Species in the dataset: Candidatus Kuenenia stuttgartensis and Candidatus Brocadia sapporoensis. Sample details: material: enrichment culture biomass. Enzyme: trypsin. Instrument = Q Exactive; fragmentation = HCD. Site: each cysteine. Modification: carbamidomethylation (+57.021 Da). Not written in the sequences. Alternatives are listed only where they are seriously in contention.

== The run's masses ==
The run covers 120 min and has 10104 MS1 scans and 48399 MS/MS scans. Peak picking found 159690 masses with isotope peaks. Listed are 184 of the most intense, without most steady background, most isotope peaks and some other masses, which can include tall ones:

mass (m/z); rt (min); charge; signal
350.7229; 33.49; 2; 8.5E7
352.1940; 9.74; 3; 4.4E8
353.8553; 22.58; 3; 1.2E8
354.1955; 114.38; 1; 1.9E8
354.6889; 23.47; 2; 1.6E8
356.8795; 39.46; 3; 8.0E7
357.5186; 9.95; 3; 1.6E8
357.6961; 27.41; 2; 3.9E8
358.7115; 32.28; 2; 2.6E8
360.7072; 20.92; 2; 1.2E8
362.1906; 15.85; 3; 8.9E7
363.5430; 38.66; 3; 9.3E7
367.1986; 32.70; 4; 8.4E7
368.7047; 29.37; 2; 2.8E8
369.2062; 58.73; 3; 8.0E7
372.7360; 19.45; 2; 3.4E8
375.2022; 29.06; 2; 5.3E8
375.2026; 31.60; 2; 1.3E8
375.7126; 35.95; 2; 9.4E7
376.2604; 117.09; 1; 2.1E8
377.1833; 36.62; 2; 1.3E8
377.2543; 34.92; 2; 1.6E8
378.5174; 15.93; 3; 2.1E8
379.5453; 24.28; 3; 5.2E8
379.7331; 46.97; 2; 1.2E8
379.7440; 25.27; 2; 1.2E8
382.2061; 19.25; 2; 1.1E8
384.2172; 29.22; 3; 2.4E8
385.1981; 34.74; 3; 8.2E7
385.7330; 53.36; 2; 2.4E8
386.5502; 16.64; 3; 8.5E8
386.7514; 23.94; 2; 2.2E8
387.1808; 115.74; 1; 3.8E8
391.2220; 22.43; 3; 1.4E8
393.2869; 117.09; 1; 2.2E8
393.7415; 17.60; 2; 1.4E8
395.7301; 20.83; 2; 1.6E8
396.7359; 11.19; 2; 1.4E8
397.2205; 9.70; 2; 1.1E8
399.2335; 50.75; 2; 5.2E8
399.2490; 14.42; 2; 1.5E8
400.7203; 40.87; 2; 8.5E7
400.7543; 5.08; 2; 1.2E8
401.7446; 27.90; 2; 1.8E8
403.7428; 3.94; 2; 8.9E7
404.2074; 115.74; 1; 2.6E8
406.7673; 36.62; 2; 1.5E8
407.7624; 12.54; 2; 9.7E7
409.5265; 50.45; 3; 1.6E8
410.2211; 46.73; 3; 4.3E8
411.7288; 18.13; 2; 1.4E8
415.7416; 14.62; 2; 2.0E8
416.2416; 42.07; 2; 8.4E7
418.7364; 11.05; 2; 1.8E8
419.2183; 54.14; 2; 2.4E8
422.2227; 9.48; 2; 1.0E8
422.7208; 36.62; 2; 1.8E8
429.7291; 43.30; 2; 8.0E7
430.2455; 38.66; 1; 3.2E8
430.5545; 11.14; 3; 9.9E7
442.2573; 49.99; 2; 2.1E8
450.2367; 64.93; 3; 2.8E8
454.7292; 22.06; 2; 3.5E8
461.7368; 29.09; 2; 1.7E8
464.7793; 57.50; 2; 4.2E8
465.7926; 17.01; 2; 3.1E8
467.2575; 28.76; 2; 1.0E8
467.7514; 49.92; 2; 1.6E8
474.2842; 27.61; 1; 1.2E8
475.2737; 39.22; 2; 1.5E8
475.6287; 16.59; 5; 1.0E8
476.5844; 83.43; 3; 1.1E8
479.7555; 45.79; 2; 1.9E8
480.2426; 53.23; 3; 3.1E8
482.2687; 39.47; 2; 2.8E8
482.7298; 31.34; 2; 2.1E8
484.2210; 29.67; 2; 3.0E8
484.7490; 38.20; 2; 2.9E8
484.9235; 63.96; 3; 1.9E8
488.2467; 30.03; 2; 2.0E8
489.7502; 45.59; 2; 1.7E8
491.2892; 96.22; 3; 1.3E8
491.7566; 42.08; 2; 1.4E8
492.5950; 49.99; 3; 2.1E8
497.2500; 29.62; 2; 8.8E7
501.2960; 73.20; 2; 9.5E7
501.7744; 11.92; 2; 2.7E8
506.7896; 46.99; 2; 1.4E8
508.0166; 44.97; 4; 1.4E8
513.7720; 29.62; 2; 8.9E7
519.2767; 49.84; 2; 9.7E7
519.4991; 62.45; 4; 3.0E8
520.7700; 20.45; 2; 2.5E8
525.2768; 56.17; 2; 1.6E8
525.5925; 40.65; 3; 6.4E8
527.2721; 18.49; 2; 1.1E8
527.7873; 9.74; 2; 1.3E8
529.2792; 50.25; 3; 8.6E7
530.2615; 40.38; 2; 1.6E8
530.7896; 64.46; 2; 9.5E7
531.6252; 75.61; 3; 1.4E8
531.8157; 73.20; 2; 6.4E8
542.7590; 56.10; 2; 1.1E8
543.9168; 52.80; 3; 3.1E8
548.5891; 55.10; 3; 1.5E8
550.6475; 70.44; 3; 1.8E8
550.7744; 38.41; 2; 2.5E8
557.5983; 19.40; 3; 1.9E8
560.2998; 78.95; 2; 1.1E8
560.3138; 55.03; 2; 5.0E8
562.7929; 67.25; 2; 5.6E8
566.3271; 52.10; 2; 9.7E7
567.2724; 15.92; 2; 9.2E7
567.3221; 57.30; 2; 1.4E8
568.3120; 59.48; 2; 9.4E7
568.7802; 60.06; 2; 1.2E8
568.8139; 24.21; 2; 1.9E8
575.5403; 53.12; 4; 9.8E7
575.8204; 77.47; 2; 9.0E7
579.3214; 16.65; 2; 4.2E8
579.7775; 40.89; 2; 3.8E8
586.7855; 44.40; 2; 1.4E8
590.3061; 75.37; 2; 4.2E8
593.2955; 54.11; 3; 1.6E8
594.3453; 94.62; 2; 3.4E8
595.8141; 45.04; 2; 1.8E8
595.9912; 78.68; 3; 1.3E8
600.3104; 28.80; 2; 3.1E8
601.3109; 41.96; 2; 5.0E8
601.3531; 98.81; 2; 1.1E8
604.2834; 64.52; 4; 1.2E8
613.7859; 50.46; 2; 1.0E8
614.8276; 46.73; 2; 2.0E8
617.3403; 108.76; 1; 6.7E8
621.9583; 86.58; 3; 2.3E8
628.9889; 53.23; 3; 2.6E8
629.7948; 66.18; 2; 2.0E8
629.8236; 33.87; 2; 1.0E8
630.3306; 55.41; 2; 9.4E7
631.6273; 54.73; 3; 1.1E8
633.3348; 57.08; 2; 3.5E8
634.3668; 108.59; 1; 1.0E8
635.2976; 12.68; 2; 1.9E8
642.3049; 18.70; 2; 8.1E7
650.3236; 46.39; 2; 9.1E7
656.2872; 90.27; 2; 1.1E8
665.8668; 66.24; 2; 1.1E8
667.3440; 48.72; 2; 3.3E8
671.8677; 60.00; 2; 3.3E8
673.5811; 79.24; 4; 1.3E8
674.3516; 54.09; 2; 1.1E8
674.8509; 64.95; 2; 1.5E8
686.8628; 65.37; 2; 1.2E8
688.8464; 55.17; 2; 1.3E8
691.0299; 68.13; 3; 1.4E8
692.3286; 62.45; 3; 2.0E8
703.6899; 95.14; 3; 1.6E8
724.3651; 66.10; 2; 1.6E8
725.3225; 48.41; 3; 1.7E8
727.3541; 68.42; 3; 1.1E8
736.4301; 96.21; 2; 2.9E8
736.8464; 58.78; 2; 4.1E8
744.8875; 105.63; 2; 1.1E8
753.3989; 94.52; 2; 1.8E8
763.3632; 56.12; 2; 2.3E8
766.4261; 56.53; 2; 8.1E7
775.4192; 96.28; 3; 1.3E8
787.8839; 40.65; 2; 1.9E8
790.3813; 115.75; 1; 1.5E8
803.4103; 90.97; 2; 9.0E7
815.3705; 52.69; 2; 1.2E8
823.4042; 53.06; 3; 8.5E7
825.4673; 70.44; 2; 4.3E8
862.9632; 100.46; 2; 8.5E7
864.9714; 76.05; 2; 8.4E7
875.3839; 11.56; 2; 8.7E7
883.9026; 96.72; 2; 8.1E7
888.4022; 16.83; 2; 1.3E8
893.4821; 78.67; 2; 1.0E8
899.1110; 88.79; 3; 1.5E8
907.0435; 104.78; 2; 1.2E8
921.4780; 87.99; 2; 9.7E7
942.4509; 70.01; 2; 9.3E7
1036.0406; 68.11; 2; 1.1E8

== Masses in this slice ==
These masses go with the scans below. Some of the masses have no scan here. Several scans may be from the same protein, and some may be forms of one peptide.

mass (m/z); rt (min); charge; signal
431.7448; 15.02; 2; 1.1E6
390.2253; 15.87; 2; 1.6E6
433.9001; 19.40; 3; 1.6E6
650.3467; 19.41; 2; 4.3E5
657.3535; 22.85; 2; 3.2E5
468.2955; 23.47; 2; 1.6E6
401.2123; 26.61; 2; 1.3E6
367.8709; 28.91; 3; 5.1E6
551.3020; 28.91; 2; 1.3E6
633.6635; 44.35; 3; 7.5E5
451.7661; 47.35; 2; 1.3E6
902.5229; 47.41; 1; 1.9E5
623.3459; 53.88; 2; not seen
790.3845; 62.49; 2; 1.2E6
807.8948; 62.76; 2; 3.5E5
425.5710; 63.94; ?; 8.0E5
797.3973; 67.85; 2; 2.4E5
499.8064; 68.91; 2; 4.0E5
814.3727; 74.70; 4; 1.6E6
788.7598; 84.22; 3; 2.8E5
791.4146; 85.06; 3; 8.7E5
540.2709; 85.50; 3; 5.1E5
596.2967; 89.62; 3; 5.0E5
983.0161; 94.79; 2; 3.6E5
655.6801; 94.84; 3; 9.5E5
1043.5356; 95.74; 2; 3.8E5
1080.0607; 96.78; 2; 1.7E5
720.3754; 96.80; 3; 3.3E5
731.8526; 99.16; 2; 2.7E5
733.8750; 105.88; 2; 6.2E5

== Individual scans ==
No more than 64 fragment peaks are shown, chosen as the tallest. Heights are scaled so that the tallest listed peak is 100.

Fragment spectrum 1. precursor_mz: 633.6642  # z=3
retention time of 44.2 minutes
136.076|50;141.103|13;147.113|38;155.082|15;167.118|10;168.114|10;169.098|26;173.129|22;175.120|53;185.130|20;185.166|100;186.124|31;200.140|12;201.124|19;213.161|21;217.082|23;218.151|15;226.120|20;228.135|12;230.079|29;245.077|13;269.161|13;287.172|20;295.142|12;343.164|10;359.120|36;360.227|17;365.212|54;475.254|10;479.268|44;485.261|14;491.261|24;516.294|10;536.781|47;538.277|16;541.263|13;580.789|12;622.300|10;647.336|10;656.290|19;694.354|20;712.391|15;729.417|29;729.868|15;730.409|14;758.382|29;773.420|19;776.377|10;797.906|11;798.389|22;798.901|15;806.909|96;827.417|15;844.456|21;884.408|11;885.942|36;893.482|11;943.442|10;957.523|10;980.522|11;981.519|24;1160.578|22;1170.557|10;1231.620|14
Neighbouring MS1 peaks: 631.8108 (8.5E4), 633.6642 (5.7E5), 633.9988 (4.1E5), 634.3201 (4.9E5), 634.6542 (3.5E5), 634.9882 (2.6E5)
Assigned peaks:
mz,ion
175.120,y1+ +R
729.417,y6+
365.212,y6++
957.523,y8+ +ID
479.268,y8++
536.781,y9++ +D
694.354,y12++ +SID
729.868,y13++ +A
758.382,y14++ +G
806.909,y15++ +P
538.277,y15+++
885.942,y17++ +GT
186.124,b2+ +KG
287.172,b3+ +T
712.391,b8+
827.417,b9+ +D
1170.557,b12+ +DID
485.261,y4-NH3+
797.906,y15-H2O++
798.389,y15-NH3++
168.114,b2-H2O+
169.098,b2-NH3+
269.161,b3-H2O+
776.377,b16-NH3++
155.082,int(PG)
173.129,int(SI-CO)
200.140,int(NL-CO)
201.124,int(SI)
226.120,int(PGA)
228.135,int(NL)
230.079,int(DN)
343.164,int(IDN)
541.263,int(PGASID)
Interpretation: KGTPGASIDDIDNLGNRR (confidence 0.99)
Source protein: DNA-directed RNA polymerase subunit beta (rpoB, Q1Q128, Kuenenia stuttgartiensis)

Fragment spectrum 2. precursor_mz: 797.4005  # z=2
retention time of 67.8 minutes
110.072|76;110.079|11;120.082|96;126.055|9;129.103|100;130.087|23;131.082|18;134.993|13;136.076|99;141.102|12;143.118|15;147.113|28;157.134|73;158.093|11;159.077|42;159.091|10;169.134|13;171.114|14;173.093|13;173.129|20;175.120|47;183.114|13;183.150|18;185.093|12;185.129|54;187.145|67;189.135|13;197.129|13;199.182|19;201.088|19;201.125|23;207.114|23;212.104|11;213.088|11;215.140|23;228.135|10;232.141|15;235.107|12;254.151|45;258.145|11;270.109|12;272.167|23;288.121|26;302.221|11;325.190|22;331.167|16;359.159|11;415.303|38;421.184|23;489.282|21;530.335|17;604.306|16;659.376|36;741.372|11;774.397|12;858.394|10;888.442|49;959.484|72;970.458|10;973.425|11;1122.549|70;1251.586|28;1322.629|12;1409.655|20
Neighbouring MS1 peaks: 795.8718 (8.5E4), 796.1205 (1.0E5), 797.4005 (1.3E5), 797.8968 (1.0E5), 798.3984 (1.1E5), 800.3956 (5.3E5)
Assigned peaks:
mz,ion
189.135,y1+ +R(+14.02)
302.221,y2+ +I
415.303,y3+ +I
530.335,y4+ +D
659.376,y5+ +E
774.397,y6+ +D
888.442,y7+ +N
959.484,y8+ +A
1122.549,y9+ +Y
1251.586,y10+ +E
1322.629,y11+ +A
1409.655,y12+ +S
185.129,b2+ +AL
254.151,b3-H2O+
325.190,b4-H2O+
157.134,a2+
270.109,int(SAE-H2O)
288.121,int(SAE)
136.076,immonium Y
Interpretation: ALSAEYANDEDIIR(+14.02) (confidence 0.70) / ALSAEYANDED(+14.02)IIR (confidence 0.05)
These differ only in where the modification sits.
Source protein: DNA-directed RNA polymerase subunit beta (rpoB, Q1Q128, Kuenenia stuttgartiensis), if the peptide is right

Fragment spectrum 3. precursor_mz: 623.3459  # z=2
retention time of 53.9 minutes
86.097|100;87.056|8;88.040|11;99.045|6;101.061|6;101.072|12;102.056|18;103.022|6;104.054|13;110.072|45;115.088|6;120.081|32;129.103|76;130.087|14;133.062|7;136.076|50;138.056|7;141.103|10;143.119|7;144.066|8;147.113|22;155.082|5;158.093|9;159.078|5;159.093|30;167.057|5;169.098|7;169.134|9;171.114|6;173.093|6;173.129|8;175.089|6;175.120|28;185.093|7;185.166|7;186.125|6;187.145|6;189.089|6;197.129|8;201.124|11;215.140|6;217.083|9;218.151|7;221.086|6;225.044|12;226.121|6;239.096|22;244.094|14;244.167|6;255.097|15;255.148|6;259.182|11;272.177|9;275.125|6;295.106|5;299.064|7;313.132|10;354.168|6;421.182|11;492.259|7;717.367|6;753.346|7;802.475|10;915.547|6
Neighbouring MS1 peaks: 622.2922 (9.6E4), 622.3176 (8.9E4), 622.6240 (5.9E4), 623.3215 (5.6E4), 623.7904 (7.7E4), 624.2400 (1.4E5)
Assigned peaks:
mz,ion
147.113,y1+ +K
802.475,y7+
915.547,y8+ +I
129.103,y1-H2O+
130.087,y1-NH3+
313.132,b3-H2O+
86.097,immonium L/I
102.056,immonium E
159.093,immonium W
Interpretation: GSWIELEVGKK (confidence 0.90)
Source protein: DNA-directed RNA polymerase subunit beta (rpoB, Q1Q128, Kuenenia stuttgartiensis)

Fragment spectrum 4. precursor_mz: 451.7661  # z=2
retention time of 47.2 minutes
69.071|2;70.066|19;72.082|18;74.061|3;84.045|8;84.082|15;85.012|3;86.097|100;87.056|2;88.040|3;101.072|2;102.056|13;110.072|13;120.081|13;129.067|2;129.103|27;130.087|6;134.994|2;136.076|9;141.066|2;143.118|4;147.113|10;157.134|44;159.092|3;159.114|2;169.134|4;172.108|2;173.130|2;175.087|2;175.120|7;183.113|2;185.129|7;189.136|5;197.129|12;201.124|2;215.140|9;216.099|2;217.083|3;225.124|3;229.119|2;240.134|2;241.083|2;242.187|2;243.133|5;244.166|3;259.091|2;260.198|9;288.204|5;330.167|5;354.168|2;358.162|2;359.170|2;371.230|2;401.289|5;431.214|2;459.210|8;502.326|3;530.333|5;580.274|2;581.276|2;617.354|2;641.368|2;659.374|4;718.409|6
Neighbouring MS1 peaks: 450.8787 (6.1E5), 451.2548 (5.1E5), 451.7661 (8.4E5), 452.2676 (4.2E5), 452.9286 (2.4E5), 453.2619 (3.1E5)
Assigned peaks:
mz,ion
147.113,y1+ +K
260.198,y2+ +I
502.326,y4+ +LE
617.354,y5+ +D
718.409,y6+ +T
185.129,b2+ +AI
129.103,y1-H2O+
130.087,y1-NH3+
242.187,y2-H2O+
371.230,y3-H2O+
157.134,a2+
197.129,int(IT-H2O)
201.124,int(DL-CO)
215.140,int(IT)
217.083,int(TD)
225.124,int(LE-H2O)
229.119,int(DL)
243.133,int(LE)
330.167,int(ITD)
358.162,int(DLE)
459.210,int(TDLE)
74.061,immonium T
84.045,immonium E-H2O
84.082,immonium K-NH3
86.097,immonium L/I
88.040,immonium D
102.056,immonium E
Interpretation: AITDLEIK (confidence 0.98)
Source protein: DNA-directed RNA polymerase subunit beta (rpoB, Q1Q128, Kuenenia stuttgartiensis)

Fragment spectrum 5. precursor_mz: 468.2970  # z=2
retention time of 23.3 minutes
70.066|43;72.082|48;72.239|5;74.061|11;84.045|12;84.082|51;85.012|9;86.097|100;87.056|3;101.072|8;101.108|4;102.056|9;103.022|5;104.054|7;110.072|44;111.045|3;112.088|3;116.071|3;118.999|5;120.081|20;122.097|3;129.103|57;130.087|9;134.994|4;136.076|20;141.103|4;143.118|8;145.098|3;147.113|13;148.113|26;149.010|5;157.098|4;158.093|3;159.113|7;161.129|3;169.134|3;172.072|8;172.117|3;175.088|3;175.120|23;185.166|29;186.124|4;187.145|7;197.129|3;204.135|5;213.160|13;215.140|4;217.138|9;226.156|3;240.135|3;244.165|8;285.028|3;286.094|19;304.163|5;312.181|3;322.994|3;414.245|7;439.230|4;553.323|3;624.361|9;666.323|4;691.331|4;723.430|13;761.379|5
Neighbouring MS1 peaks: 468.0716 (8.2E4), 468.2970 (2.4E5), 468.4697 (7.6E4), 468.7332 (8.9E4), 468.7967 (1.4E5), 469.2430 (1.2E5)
Assigned peaks:
mz,ion
175.120,y1+ +R
312.181,y2+ +H
553.323,y4+ +QL
624.361,y5+ +A
723.430,y6+ +V
213.160,b2+ +VI
158.093,y1-NH3+
185.166,a2+
72.082,immonium V
84.045,immonium Q-NH3
86.097,immonium L/I
101.072,immonium Q
110.072,immonium H
112.088,immonium R-NH3
Interpretation: VIVAQLHR (confidence 0.95)
Source protein: DNA-directed RNA polymerase subunit beta (rpoB, Q1Q128, Kuenenia stuttgartiensis)

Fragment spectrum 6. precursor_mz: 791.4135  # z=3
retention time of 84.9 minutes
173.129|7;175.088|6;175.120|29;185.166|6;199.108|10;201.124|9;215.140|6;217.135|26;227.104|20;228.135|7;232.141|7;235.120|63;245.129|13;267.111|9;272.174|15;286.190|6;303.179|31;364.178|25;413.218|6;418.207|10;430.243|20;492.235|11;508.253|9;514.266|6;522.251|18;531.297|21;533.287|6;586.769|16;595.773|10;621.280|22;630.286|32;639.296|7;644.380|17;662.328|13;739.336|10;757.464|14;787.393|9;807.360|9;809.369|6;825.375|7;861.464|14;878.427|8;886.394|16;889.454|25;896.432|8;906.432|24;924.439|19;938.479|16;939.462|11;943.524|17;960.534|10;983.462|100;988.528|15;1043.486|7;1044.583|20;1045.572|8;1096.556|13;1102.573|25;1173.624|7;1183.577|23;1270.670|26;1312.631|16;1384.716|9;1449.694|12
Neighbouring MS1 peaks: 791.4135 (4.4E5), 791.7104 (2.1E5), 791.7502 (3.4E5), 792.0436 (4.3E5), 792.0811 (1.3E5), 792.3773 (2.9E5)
Assigned peaks:
mz,ion
175.120,y1+ +R
232.141,y2+ +G
303.179,y3+ +A
418.207,y4+ +D
531.297,y5+ +L
644.380,y6+ +L
757.464,y7+ +I
943.524,y9+ +GE
1044.583,y10+ +T
1173.624,y11+ +E
1270.670,y12+ +P
1384.716,y13+ +N
533.287,b5+
662.328,b6+ +E
889.454,b8+ +QV
988.528,b9+ +V
1102.573,b10+ +N
514.266,y5-NH3+
861.464,a8+
960.534,a9+
Interpretation: GRFTAEQVVNPETGEILLDAGR (confidence 0.99)
Source protein: DNA-directed RNA polymerase subunit beta (rpoB, Q1Q128, Kuenenia stuttgartiensis)

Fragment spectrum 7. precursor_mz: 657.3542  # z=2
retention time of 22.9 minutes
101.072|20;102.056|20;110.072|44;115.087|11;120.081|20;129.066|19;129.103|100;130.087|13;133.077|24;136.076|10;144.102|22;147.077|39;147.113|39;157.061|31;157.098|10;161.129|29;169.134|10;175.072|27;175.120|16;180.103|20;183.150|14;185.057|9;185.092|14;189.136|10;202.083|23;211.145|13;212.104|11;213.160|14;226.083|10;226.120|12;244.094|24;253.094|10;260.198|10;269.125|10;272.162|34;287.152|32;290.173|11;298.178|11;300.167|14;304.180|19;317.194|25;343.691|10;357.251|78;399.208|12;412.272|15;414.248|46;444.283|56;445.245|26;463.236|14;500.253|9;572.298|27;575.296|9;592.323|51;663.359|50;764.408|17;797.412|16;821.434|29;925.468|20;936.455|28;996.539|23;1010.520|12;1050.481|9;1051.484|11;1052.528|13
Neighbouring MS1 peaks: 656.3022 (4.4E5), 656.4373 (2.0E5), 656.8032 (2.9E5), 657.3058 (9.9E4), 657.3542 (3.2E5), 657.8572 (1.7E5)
Assigned peaks:
mz,ion
147.113,y1+ +K
290.173,y2+ +E(+14.02)
1010.520,y9+
304.180,b2+ +FR
572.298,b5+ +PGN
797.412,b7+ +PQ
399.208,b7++
925.468,b8+ +Q
463.236,b8++
129.103,y1-H2O+
130.087,y1-NH3+
272.162,y2-H2O+
287.152,b2-NH3+
575.296,b10-H2O++
101.072,immonium Q
120.081,immonium F
Interpretation: FRPGNPQQVE(+14.02)K (confidence 0.90)
Source protein: DNA-directed RNA polymerase subunit beta (rpoB, Q1Q128, Kuenenia stuttgartiensis)

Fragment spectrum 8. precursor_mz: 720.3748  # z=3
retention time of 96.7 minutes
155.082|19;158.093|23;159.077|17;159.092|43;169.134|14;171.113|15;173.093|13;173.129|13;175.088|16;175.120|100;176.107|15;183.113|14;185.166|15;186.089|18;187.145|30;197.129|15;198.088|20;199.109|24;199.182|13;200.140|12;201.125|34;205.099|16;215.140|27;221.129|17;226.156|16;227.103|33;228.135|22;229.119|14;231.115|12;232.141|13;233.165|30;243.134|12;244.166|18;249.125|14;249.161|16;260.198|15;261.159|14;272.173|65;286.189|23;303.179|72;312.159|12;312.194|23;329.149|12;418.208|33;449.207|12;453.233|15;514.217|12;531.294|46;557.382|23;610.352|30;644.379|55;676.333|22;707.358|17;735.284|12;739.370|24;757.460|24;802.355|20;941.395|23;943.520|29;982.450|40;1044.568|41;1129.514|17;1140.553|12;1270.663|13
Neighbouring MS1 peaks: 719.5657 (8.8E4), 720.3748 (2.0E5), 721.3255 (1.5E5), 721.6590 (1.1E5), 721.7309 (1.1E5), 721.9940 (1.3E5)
Compared with scan 6, this peptide measures about 213.12 Da lighter. Shared peaks include that scan's y3+, y4+, y5+, y6+, y7+, y9+, y10+ and y12+. Moved by the same mass: that scan's b6+ to 449.207 (b4+ here), b8+ to 676.333 (b6+ here).
Assigned peaks:
mz,ion
175.120,y1+ +R
232.141,y2+ +G
303.179,y3+ +A
418.208,y4+ +D
531.294,y5+ +L
644.379,y6+ +L
757.460,y7+ +I
943.520,y9+ +GE
1044.568,y10+ +T
1270.663,y12+ +PE
249.125,b2+ +FT
449.207,b4+ +AE
676.333,b6+ +QV
158.093,y1-NH3+
231.115,b2-H2O+
221.129,a2+
329.149,int(AEQ)
514.217,int(PETGE)
Interpretation: FTAEQVVNPETGEILLDAGR (confidence 0.99)
Source protein: DNA-directed RNA polymerase subunit beta (rpoB, Q1Q128, Kuenenia stuttgartiensis)
Apparently also in the isolation window: MTEQNMINAFGGESQAFMR/3 at m/z 721.32, with y3+ 453.233, b6+ 735.284, y9+ 982.450, y10+ 1129.514

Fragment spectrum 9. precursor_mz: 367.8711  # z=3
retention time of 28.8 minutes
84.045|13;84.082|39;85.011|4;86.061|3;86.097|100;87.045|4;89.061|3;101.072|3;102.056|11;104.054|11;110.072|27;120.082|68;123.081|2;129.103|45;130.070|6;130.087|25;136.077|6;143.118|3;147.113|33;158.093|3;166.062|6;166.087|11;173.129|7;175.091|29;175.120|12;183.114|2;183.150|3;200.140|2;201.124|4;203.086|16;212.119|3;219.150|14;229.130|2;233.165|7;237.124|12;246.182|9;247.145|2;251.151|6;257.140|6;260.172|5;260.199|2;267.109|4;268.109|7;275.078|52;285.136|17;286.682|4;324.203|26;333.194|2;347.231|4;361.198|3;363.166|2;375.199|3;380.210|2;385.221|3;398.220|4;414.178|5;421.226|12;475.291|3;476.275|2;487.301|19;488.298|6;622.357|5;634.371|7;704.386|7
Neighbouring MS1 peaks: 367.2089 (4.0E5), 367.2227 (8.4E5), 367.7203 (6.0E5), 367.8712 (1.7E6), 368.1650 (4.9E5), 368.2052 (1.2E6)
Assigned peaks:
mz,ion
147.113,y1+ +K
246.182,y2+ +V
347.231,y3+ +T
476.275,y4+ +E
704.386,y6+ +EV
421.226,y7++ +H
398.220,b3+ +LFH
129.103,y1-H2O+
130.087,y1-NH3+
380.210,b3-H2O+
233.165,a2+
414.178,int(FHE)
84.045,immonium E-H2O
84.082,immonium K-NH3
86.097,immonium L/I
102.056,immonium E
110.072,immonium H
120.082,immonium F
Interpretation: LFHEVETVK (confidence 0.99)
Source protein: DNA-directed RNA polymerase subunit beta (rpoB, Q1Q128, Kuenenia stuttgartiensis)

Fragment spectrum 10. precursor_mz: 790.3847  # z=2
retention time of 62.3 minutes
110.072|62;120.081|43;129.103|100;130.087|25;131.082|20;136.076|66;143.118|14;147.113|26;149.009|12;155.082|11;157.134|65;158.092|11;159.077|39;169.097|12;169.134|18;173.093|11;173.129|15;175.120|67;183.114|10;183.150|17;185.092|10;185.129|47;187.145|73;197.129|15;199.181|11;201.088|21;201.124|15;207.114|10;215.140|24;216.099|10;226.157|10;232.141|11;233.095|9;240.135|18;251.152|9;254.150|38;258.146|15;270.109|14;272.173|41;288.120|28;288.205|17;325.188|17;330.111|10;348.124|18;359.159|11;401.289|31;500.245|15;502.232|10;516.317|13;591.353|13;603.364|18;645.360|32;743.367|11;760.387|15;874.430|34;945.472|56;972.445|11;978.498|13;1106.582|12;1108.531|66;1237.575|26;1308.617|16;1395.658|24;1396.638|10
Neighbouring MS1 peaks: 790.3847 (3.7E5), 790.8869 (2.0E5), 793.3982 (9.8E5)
Assigned peaks:
mz,ion
175.120,y1+ +R
288.205,y2+ +I
401.289,y3+ +I
516.317,y4+ +D
645.360,y5+ +E
760.387,y6+ +D
874.430,y7+ +N
945.472,y8+ +A
1108.531,y9+ +Y
1237.575,y10+ +E
1308.617,y11+ +A
1395.658,y12+ +S
185.129,b2+ +AL
158.092,y1-NH3+
743.367,y6-NH3+
254.150,b3-H2O+
325.188,b4-H2O+
157.134,a2+
131.082,int(SA-CO)
159.077,int(SA)
173.093,int(AE-CO)
173.129,int(LS-CO)
183.114,int(LS-H2O)
201.088,int(AE)
201.124,int(LS)
270.109,int(SAE-H2O)
288.120,int(SAE)
136.076,immonium Y
Interpretation: ALSAEYANDEDIIR (confidence 0.99)
Source protein: DNA-directed RNA polymerase subunit beta (rpoB, Q1Q128, Kuenenia stuttgartiensis)

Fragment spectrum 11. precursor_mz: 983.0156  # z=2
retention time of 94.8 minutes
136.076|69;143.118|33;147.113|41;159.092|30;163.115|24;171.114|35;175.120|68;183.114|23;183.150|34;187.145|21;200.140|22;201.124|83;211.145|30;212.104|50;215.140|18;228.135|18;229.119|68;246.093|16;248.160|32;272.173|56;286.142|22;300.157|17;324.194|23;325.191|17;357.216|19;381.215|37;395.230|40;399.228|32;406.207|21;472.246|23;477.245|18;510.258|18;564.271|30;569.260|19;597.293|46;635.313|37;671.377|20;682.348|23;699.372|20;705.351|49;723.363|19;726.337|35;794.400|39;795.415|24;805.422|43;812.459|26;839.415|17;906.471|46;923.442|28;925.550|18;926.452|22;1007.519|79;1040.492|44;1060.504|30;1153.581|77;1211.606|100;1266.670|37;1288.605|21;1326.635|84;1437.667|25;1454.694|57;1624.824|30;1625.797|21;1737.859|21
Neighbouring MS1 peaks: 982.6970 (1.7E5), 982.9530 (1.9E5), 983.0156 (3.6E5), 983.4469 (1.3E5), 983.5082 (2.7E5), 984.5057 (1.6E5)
Assigned peaks:
mz,ion
147.113,y1+ +K
248.160,y2+ +T
395.230,y3+ +F
510.258,y4+ +D
597.293,y5+ +S
726.337,y6+ +E
839.415,y7+ +L
926.452,y8+ +S
1040.492,y9+ +N
1153.581,y10+ +L
1266.670,y11+ +I
1737.859,y15+
357.216,b3+ +KVE
472.246,b4+ +D
699.372,b6+ +NL
812.459,b7+ +I
925.550,b8+ +L
211.145,b2-NH3+
569.260,b5-NH3+
682.348,b6-NH3+
795.415,b7-NH3+
671.377,a6+
Interpretation: KVEDNLILNSLESDFTK (confidence 0.99)
Source protein: DNA-directed RNA polymerase subunit beta (rpoB, Q1Q128, Kuenenia stuttgartiensis)
Apparently also in the isolation window: EVIGLQDGFTTGLASAGSSR/2 at m/z 983.50, with y1+ 175.120, b2+ 229.119, b4+ 399.228, y4+ 406.207, y5+ 477.245, y7+ 635.313, y9+ 805.422, y10+ 906.471, y11+ 1007.519, y13+ 1211.606, y14+ 1326.635, y15+ 1454.694

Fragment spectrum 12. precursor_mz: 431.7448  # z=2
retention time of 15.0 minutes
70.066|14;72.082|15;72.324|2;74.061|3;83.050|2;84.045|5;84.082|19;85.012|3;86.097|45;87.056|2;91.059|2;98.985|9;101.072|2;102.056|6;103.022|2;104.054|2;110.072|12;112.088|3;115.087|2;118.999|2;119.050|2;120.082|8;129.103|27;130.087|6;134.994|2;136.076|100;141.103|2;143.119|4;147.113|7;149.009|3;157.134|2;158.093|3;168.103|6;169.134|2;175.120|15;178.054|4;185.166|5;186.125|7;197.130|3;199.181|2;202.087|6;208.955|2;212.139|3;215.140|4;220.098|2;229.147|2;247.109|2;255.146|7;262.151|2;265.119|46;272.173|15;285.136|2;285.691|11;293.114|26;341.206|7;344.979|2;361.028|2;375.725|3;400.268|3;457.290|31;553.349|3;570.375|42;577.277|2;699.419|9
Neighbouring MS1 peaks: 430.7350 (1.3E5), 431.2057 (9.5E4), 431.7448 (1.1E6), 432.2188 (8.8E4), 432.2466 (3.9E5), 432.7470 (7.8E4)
Assigned peaks:
mz,ion
175.120,y1+ +R
272.173,y2+ +P
400.268,y3+ +K
457.290,y4+ +G
229.147,y4++
570.375,y5+ +L
285.691,y5++
699.419,y6+ +E
293.114,b2+ +YE
158.093,y1-NH3+
255.146,y2-NH3+
553.349,y5-NH3+
341.206,y6-H2O++
265.119,a2+
186.125,int(GK)
70.066,immonium P
84.045,immonium E-H2O
84.082,immonium K-NH3
86.097,immonium L/I
102.056,immonium E
112.088,immonium R-NH3
136.076,immonium Y
Interpretation: YELGKPR (confidence 0.99)
Source protein: DNA-directed RNA polymerase subunit beta (rpoB, Q1Q128, Kuenenia stuttgartiensis)

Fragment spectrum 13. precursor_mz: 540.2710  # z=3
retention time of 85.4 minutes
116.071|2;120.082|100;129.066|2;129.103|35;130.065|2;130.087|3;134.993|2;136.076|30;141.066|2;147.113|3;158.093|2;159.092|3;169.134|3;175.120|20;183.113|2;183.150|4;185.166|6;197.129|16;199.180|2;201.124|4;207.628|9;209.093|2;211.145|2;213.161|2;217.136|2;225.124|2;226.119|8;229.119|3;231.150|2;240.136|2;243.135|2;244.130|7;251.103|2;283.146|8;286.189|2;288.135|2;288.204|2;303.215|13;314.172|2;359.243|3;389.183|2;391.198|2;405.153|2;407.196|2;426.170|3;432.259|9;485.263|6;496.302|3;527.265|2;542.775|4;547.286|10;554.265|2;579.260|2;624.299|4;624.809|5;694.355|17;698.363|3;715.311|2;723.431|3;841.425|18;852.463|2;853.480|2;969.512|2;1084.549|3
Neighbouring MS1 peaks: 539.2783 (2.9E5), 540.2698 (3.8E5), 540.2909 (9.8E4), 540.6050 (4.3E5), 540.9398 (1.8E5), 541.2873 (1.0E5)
Assigned peaks:
mz,ion
175.120,y1+ +R
303.215,y2+ +K
432.259,y3+ +E
547.286,y4+ +D
694.355,y5+ +F
841.425,y6+ +F
969.512,y7+ +K
485.263,y7++
1084.549,y8+ +D
542.775,y8++
225.124,b2+ +(-17.03)-QL
158.093,y1-NH3+
286.189,y2-NH3+
207.628,y3-H2O++
197.129,a2+
244.130,int(DK)
391.198,int(DKF)
407.196,int(YDK)
426.170,int(FYD)
554.265,int(FYDK)
120.082,immonium F
136.076,immonium Y
Interpretation: (-17.03)-QLFYDKFFDEKR (confidence 0.99)
Source protein: DNA-directed RNA polymerase subunit beta (rpoB, Q1Q128, Kuenenia stuttgartiensis)

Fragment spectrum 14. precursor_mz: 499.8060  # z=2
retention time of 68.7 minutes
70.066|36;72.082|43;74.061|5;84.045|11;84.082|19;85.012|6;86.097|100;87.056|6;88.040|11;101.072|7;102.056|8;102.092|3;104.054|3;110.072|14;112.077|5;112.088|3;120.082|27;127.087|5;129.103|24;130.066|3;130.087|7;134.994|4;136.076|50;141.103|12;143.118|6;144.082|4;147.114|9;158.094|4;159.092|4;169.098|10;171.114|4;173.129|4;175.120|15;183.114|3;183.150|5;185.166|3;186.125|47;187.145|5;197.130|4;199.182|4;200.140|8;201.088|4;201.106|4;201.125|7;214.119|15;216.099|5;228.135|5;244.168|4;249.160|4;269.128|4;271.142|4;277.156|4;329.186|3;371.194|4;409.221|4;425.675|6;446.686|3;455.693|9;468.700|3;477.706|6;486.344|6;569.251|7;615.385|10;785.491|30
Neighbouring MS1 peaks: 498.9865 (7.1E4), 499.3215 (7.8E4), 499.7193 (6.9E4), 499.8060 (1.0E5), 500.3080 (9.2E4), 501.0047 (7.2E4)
Assigned peaks: no ion series assigned
Interpretation: unassigned

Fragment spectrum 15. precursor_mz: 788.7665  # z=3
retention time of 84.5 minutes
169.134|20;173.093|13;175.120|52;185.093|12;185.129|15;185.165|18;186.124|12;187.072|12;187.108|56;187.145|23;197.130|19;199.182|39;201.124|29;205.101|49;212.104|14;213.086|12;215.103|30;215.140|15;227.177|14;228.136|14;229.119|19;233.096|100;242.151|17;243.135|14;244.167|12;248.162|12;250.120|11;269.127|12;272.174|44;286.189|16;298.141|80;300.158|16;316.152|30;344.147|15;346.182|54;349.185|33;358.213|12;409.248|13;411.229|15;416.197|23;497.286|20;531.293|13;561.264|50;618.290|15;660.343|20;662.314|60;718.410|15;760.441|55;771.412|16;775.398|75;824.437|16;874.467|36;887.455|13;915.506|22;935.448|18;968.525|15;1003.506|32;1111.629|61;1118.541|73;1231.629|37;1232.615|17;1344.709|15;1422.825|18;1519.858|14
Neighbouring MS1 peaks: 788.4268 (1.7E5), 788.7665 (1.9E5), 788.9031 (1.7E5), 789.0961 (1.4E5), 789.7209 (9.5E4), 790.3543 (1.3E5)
Assigned peaks:
mz,ion
248.162,y2+ +TK
718.410,y6+
935.448,b8+
358.213,y3-H2O+
250.120,a2+
Interpretation: NYSKVDEVIELQNLTQIQTK selected as M+1 (confidence 0.40)
Source protein: DNA-directed RNA polymerase subunit beta (rpoB, Q1Q128, Kuenenia stuttgartiensis), if the peptide is right

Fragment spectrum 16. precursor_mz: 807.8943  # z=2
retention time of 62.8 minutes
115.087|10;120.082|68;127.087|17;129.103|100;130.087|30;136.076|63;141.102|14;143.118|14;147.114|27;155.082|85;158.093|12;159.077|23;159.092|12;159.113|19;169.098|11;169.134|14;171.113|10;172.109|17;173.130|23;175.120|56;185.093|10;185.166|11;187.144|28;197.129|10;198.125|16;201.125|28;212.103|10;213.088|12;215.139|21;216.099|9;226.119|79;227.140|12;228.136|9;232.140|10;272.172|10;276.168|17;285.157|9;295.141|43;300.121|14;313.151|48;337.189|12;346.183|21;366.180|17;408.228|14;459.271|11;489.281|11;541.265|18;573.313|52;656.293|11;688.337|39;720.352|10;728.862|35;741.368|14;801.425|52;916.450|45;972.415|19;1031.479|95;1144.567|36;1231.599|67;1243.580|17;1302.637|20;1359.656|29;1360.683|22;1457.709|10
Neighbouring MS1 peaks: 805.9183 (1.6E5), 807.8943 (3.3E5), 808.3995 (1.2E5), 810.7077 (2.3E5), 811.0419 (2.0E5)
Assigned peaks:
mz,ion
175.120,y1+ +R
346.183,y3+ +GN
459.271,y4+ +L
573.313,y5+ +N
688.337,y6+ +D
801.425,y7+ +I
916.450,y8+ +D
1031.479,y9+ +D
1144.567,y10+ +I
1231.599,y11+ +S
1302.637,y12+ +A
1359.656,y13+ +G
728.862,y14++ +P
159.077,b2+ +GT
313.151,b4+ +PG
158.093,y1-NH3+
720.352,y14-NH3++
295.141,b4-H2O+
366.180,b5-H2O+
228.136,a3+
285.157,a4+
127.087,int(PG-CO)
143.118,int(LG-CO)
155.082,int(PG)
171.113,int(LG)
173.130,int(SI-CO)
201.125,int(SI)
216.099,int(GAS)
226.119,int(PGA)
541.265,int(PGASID)
Interpretation: GTPGASIDDIDNLGNR (confidence 0.99)
Source protein: DNA-directed RNA polymerase subunit beta (rpoB, Q1Q128, Kuenenia stuttgartiensis)

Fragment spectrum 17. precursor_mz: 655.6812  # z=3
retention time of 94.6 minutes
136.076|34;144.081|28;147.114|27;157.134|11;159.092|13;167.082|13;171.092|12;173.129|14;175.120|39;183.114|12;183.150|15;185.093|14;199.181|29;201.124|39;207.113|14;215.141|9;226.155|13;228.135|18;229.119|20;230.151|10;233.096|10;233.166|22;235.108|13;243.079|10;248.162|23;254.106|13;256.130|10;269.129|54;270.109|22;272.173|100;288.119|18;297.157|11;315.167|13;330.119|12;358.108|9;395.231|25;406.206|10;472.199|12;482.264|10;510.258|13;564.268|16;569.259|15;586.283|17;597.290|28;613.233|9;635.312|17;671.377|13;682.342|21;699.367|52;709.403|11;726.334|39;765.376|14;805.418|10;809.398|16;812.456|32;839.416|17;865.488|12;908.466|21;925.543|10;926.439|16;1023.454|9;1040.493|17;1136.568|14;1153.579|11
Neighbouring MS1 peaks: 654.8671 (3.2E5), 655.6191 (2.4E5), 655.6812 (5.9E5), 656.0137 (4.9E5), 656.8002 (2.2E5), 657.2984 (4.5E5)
Same neutral mass as scan 11, in a different charge state and at about the same time. The peaks in common include that scan's y2+, y3+, y4+, y5+, y6+, y7+, y9+ and y10+.
Assigned peaks:
mz,ion
147.114,y1+ +K
248.162,y2+ +T
395.231,y3+ +F
510.258,y4+ +D
597.290,y5+ +S
726.334,y6+ +E
839.416,y7+ +L
1040.493,y9+ +NS
1153.579,y10+ +L
586.283,b5+
699.367,b6+ +L
812.456,b7+ +I
925.543,b8+ +L
230.151,y2-H2O+
569.259,b5-NH3+
682.342,b6-NH3+
671.377,a6+
297.157,int(LNS-H2O)
315.167,int(LNS)
Interpretation: KVEDNLILNSLESDFTK (confidence 0.99)
Source protein: DNA-directed RNA polymerase subunit beta (rpoB, Q1Q128, Kuenenia stuttgartiensis)

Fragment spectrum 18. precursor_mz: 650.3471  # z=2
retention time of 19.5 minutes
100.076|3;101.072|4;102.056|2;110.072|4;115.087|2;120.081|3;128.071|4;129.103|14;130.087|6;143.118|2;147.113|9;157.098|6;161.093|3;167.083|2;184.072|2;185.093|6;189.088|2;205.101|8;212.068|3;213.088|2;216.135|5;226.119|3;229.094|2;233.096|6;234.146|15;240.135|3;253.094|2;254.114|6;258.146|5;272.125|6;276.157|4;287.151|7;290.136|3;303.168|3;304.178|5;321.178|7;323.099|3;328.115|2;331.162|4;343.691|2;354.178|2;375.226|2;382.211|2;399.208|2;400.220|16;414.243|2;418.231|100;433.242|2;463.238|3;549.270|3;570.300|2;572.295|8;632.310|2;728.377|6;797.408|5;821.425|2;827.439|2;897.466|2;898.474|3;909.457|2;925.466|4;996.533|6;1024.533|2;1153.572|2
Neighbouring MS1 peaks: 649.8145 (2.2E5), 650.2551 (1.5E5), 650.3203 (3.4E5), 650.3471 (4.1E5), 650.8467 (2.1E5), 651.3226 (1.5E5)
Compared with scan 7, this peptide measures about 14.01 Da lighter. Shared peaks include scan 7's b2+, b5+, b7+, b7++, b8+, b8++ and y1+. Shifted by that mass: that scan's y2+ to 276.157.
Assigned peaks:
mz,ion
147.113,y1+ +K
276.157,y2+ +E
375.226,y3+ +V
304.178,b2+ +FR
572.295,b5+ +PGN
797.408,b7+ +PQ
399.208,b7++
925.466,b8+ +Q
463.238,b8++
1024.533,b9+ +V
1153.572,b10+ +E
129.103,y1-H2O+
130.087,y1-NH3+
258.146,y2-H2O+
287.151,b2-NH3+
897.466,a8+
101.072,immonium Q
102.056,immonium E
120.081,immonium F
Interpretation: FRPGNPQQVEK (confidence 0.99)
Source protein: DNA-directed RNA polymerase subunit beta (rpoB, Q1Q128, Kuenenia stuttgartiensis)

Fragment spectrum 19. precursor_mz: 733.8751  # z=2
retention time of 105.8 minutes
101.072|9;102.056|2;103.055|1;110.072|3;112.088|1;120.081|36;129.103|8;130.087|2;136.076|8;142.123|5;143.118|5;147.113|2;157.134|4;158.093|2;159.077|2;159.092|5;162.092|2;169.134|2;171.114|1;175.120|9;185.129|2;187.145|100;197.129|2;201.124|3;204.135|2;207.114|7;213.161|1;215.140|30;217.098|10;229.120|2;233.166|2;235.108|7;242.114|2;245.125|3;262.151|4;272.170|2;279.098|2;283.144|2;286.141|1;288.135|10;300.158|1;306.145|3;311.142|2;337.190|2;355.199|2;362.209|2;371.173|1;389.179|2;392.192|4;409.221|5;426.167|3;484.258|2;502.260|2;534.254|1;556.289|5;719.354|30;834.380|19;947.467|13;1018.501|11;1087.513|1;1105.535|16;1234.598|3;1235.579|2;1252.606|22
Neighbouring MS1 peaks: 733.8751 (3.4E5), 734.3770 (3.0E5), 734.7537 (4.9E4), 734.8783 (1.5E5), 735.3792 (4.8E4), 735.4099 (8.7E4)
Assigned peaks:
mz,ion
175.120,y1+ +R
262.151,y2+ +S
409.221,y3+ +F
556.289,y4+ +F
719.354,y5+ +Y
834.380,y6+ +D
947.467,y7+ +I
1018.501,y8+ +A
1105.535,y9+ +S
1252.606,y10+ +F
215.140,b2+ +TI
362.209,b3+ +F
158.093,y1-NH3+
245.125,y2-NH3+
392.192,y3-NH3+
1234.598,y10-H2O+
1235.579,y10-NH3+
197.129,b2-H2O+
187.145,a2+
157.134,int(AI-CO)
159.077,int(SA)
185.129,int(AI)
201.124,int(ID-CO)
207.114,int(FS-CO)
217.098,int(FS-H2O)
229.120,int(ID)
235.108,int(FS)
279.098,int(DY)
283.144,int(YF-CO)
288.135,int(FSA-H2O)
300.158,int(AID)
306.145,int(FSA)
311.142,int(YF)
426.167,int(DYF)
112.088,immonium R-NH3
120.081,immonium F
136.076,immonium Y
Interpretation: TIFSAIDYFFSR (confidence 0.99)
Source protein: DNA-directed RNA polymerase subunit beta (rpoB, Q1Q128, Kuenenia stuttgartiensis)

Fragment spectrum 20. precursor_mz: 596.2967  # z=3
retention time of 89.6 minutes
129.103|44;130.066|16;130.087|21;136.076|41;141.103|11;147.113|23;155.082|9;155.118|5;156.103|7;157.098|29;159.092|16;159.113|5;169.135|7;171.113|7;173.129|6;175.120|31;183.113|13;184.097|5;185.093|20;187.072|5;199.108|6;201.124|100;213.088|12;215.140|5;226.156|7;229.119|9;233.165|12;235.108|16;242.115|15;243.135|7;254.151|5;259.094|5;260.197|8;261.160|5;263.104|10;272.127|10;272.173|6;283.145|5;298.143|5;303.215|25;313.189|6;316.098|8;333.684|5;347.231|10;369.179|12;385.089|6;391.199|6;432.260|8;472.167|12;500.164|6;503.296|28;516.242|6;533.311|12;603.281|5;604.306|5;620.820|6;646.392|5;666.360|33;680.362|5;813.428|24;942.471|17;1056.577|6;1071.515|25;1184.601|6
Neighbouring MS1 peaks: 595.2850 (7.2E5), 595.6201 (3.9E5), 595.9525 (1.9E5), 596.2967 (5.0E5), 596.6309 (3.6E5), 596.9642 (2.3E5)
Assigned peaks:
mz,ion
175.120,y1+ +R
303.215,y2+ +K
432.260,y3+ +E
503.296,y4+ +A
666.360,y5+ +Y
333.684,y5++
813.428,y6+ +F
942.471,y7+ +E
1071.515,y8+ +E
1184.601,y9+ +I
185.093,b2+ +SP
242.115,b3+ +G
603.281,b6+ +VDF
157.098,a2+
254.151,int(PGV)
272.127,int(GVD)
369.179,int(PGVD)
136.076,immonium Y
Interpretation: SPGVDFIEEFYAEKR (confidence 0.99)
Source protein: DNA-directed RNA polymerase subunit beta (rpoB, Q1Q128, Kuenenia stuttgartiensis)

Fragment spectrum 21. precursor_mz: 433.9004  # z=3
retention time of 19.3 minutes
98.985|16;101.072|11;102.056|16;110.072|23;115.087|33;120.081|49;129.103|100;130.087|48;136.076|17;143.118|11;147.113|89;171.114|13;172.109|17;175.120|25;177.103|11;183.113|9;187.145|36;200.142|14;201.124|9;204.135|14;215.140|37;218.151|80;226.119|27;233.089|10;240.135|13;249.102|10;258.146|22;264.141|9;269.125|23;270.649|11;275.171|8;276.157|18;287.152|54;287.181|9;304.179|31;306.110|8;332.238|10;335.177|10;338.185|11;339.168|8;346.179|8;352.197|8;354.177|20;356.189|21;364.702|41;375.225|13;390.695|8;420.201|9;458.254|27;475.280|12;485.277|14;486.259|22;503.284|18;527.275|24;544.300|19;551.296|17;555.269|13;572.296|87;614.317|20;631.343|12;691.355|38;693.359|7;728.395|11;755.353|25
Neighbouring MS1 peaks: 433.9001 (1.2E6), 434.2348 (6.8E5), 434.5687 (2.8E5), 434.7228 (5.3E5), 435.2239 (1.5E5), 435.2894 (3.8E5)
The same neutral mass as scan 18, in a different charge state and at about the same time. Recurring here: that scan's b2+, b5+, y1+, y2+ and y3+.
Assigned peaks:
mz,ion
147.113,y1+ +K
276.157,y2+ +E
375.225,y3+ +V
503.284,y4+ +Q
631.343,y5+ +Q
728.395,y6+ +P
364.702,y6++
304.179,b2+ +FR
458.254,b4+ +PG
572.296,b5+ +N
335.177,b6++ +P
129.103,y1-H2O+
130.087,y1-NH3+
258.146,y2-H2O+
485.277,y4-H2O+
486.259,y4-NH3+
614.317,y5-NH3+
356.189,y6-NH3++
287.152,b2-NH3+
555.269,b5-NH3+
390.695,b7-NH3++
544.300,a5+
226.119,int(PQ)
269.125,int(PGN)
354.177,int(PQQ)
101.072,immonium Q
102.056,immonium E
120.081,immonium F
Interpretation: FRPGNPQQVEK (confidence 0.99)
Source protein: DNA-directed RNA polymerase subunit beta (rpoB, Q1Q128, Kuenenia stuttgartiensis)

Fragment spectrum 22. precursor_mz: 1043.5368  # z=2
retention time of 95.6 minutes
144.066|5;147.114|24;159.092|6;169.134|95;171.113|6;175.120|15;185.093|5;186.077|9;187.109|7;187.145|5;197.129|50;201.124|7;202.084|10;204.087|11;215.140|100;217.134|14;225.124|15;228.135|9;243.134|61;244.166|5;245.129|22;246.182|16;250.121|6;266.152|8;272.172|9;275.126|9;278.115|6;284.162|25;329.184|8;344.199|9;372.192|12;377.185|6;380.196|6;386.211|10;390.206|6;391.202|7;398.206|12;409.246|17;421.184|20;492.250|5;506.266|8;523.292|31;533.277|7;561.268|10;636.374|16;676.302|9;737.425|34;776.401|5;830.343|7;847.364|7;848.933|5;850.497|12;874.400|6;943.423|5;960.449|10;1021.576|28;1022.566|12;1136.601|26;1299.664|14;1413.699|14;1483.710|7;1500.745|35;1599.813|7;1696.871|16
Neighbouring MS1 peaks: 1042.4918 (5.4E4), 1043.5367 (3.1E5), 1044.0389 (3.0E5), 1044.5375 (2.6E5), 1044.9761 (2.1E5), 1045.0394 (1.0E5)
Assigned peaks:
mz,ion
147.114,y1+ +K
246.182,y2+ +V
409.246,y3+ +Y
523.292,y4+ +N
636.374,y5+ +L
737.425,y6+ +T
850.497,y7+ +I
1021.576,y9+ +GN
1136.601,y10+ +D
1299.664,y11+ +Y
1413.699,y12+ +N
1500.745,y13+ +S
1599.813,y14+ +V
1696.871,y15+ +P
848.933,y15++
243.134,b2+ +EI
390.206,b3+ +F
506.266,y4-NH3+
1483.710,y13-NH3+
225.124,b2-H2O+
372.192,b3-H2O+
215.140,a2+
169.134,int(PV-CO)
187.109,int(VS)
197.129,int(PV)
202.084,int(SN)
217.134,int(FP-CO)
228.135,int(NI)
245.129,int(FP)
250.121,int(NY-CO)
266.152,int(PVS-H2O)
278.115,int(NY)
284.162,int(PVS)
329.184,int(NIT)
344.199,int(FPV)
377.185,int(NYV)
391.202,int(LNY)
398.206,int(PVSN)
492.250,int(TLNY)
561.268,int(PVSNY)
676.302,int(PVSNYD)
Interpretation: EIFPVSNYDGNITLNYVK (confidence 0.99)
Source protein: DNA-directed RNA polymerase subunit beta (rpoB, Q1Q128, Kuenenia stuttgartiensis)

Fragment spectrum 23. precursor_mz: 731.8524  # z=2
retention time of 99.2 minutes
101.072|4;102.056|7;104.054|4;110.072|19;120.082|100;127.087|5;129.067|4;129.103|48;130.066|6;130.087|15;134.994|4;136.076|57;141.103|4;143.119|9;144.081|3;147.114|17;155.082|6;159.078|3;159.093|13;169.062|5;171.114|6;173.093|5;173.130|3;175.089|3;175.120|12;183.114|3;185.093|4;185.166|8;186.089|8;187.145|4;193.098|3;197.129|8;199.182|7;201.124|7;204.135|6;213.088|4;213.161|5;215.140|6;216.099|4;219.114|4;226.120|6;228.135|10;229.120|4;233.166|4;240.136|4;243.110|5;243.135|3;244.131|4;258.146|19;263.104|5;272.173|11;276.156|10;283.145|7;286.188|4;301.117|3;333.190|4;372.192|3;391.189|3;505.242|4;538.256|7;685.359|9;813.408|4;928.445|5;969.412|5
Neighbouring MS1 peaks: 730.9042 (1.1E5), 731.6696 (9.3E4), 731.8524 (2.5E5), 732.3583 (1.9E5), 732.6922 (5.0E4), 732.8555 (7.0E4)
Against scan 13, the neutral mass is about 156.10 Da lighter. Moved by the same mass: scan 13's y2+ to 147.114 (y1+ here), y3+ to 276.156 (y2+ here), y4+ to 391.189 (y3+ here), y5+ to 538.256 (y4+ here), y7+ to 813.408 (y6+ here).
Assigned peaks:
mz,ion
147.114,y1+ +K
276.156,y2+ +E
391.189,y3+ +D
538.256,y4+ +F
813.408,y6+ +KF
928.445,y7+ +D
372.192,b3+ +(-17.03)-QLF
129.103,y1-H2O+
130.087,y1-NH3+
258.146,y2-H2O+
197.129,a2+
244.131,int(DK)
263.104,int(FD)
101.072,immonium Q
102.056,immonium E
120.082,immonium F
136.076,immonium Y
Interpretation: (-17.03)-QLFYDKFFDEK (confidence 0.99)
Source protein: DNA-directed RNA polymerase subunit beta (rpoB, Q1Q128, Kuenenia stuttgartiensis)

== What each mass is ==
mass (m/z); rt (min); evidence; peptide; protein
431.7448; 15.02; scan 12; YELGKPR; rpoB
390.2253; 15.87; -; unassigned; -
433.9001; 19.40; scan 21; FRPGNPQQVEK; rpoB
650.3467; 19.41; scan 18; FRPGNPQQVEK; rpoB
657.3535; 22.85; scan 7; FRPGNPQQVE(+14.02)K; rpoB
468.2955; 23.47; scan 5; VIVAQLHR; rpoB
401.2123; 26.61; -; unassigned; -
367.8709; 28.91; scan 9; LFHEVETVK; rpoB
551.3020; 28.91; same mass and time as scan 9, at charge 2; LFHEVETVK; rpoB
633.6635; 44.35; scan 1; KGTPGASIDDIDNLGNRR; rpoB
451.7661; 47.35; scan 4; AITDLEIK; rpoB
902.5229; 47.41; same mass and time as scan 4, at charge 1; AITDLEIK; rpoB
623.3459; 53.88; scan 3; GSWIELEVGKK; rpoB
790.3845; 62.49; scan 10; ALSAEYANDEDIIR; rpoB
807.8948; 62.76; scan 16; GTPGASIDDIDNLGNR; rpoB
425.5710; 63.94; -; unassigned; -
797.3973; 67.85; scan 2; ALSAEYANDEDIIR(+14.02) (uncertain); rpoB, if the peptide is right
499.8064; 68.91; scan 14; unassigned; -
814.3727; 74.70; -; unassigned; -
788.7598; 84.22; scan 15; NYSKVDEVIELQNLTQIQTK selected as M+1 (only a guess); rpoB, if the peptide is right
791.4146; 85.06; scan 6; GRFTAEQVVNPETGEILLDAGR; rpoB
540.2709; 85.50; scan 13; (-17.03)-QLFYDKFFDEKR; rpoB
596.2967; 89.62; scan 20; SPGVDFIEEFYAEKR; rpoB
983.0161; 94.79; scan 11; KVEDNLILNSLESDFTK; rpoB
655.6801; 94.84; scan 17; KVEDNLILNSLESDFTK; rpoB
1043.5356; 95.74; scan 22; EIFPVSNYDGNITLNYVK; rpoB
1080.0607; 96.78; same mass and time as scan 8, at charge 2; FTAEQVVNPETGEILLDAGR; rpoB
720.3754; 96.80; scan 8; FTAEQVVNPETGEILLDAGR; rpoB
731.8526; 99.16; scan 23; (-17.03)-QLFYDKFFDEK; rpoB
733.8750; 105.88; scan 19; TIFSAIDYFFSR; rpoB

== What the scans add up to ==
- Scans 1, 3, 4, 5, 6, 7, 8, 9, 10, 11, 12, 13, 16, 17, 18, 19, 20, 21, 22 and 23: 17 peptides of DNA-directed RNA polymerase subunit beta (rpoB, Q1Q128, Kuenenia stuttgartiensis). These scans cover residues 50-74, 129-151, 162-172, 193-215, 227-248, 257-264, 271-287, 300-310, 313-324, 367-384 and 429-440 of its 1230 residues. Scans 2 and 15 may belong here too.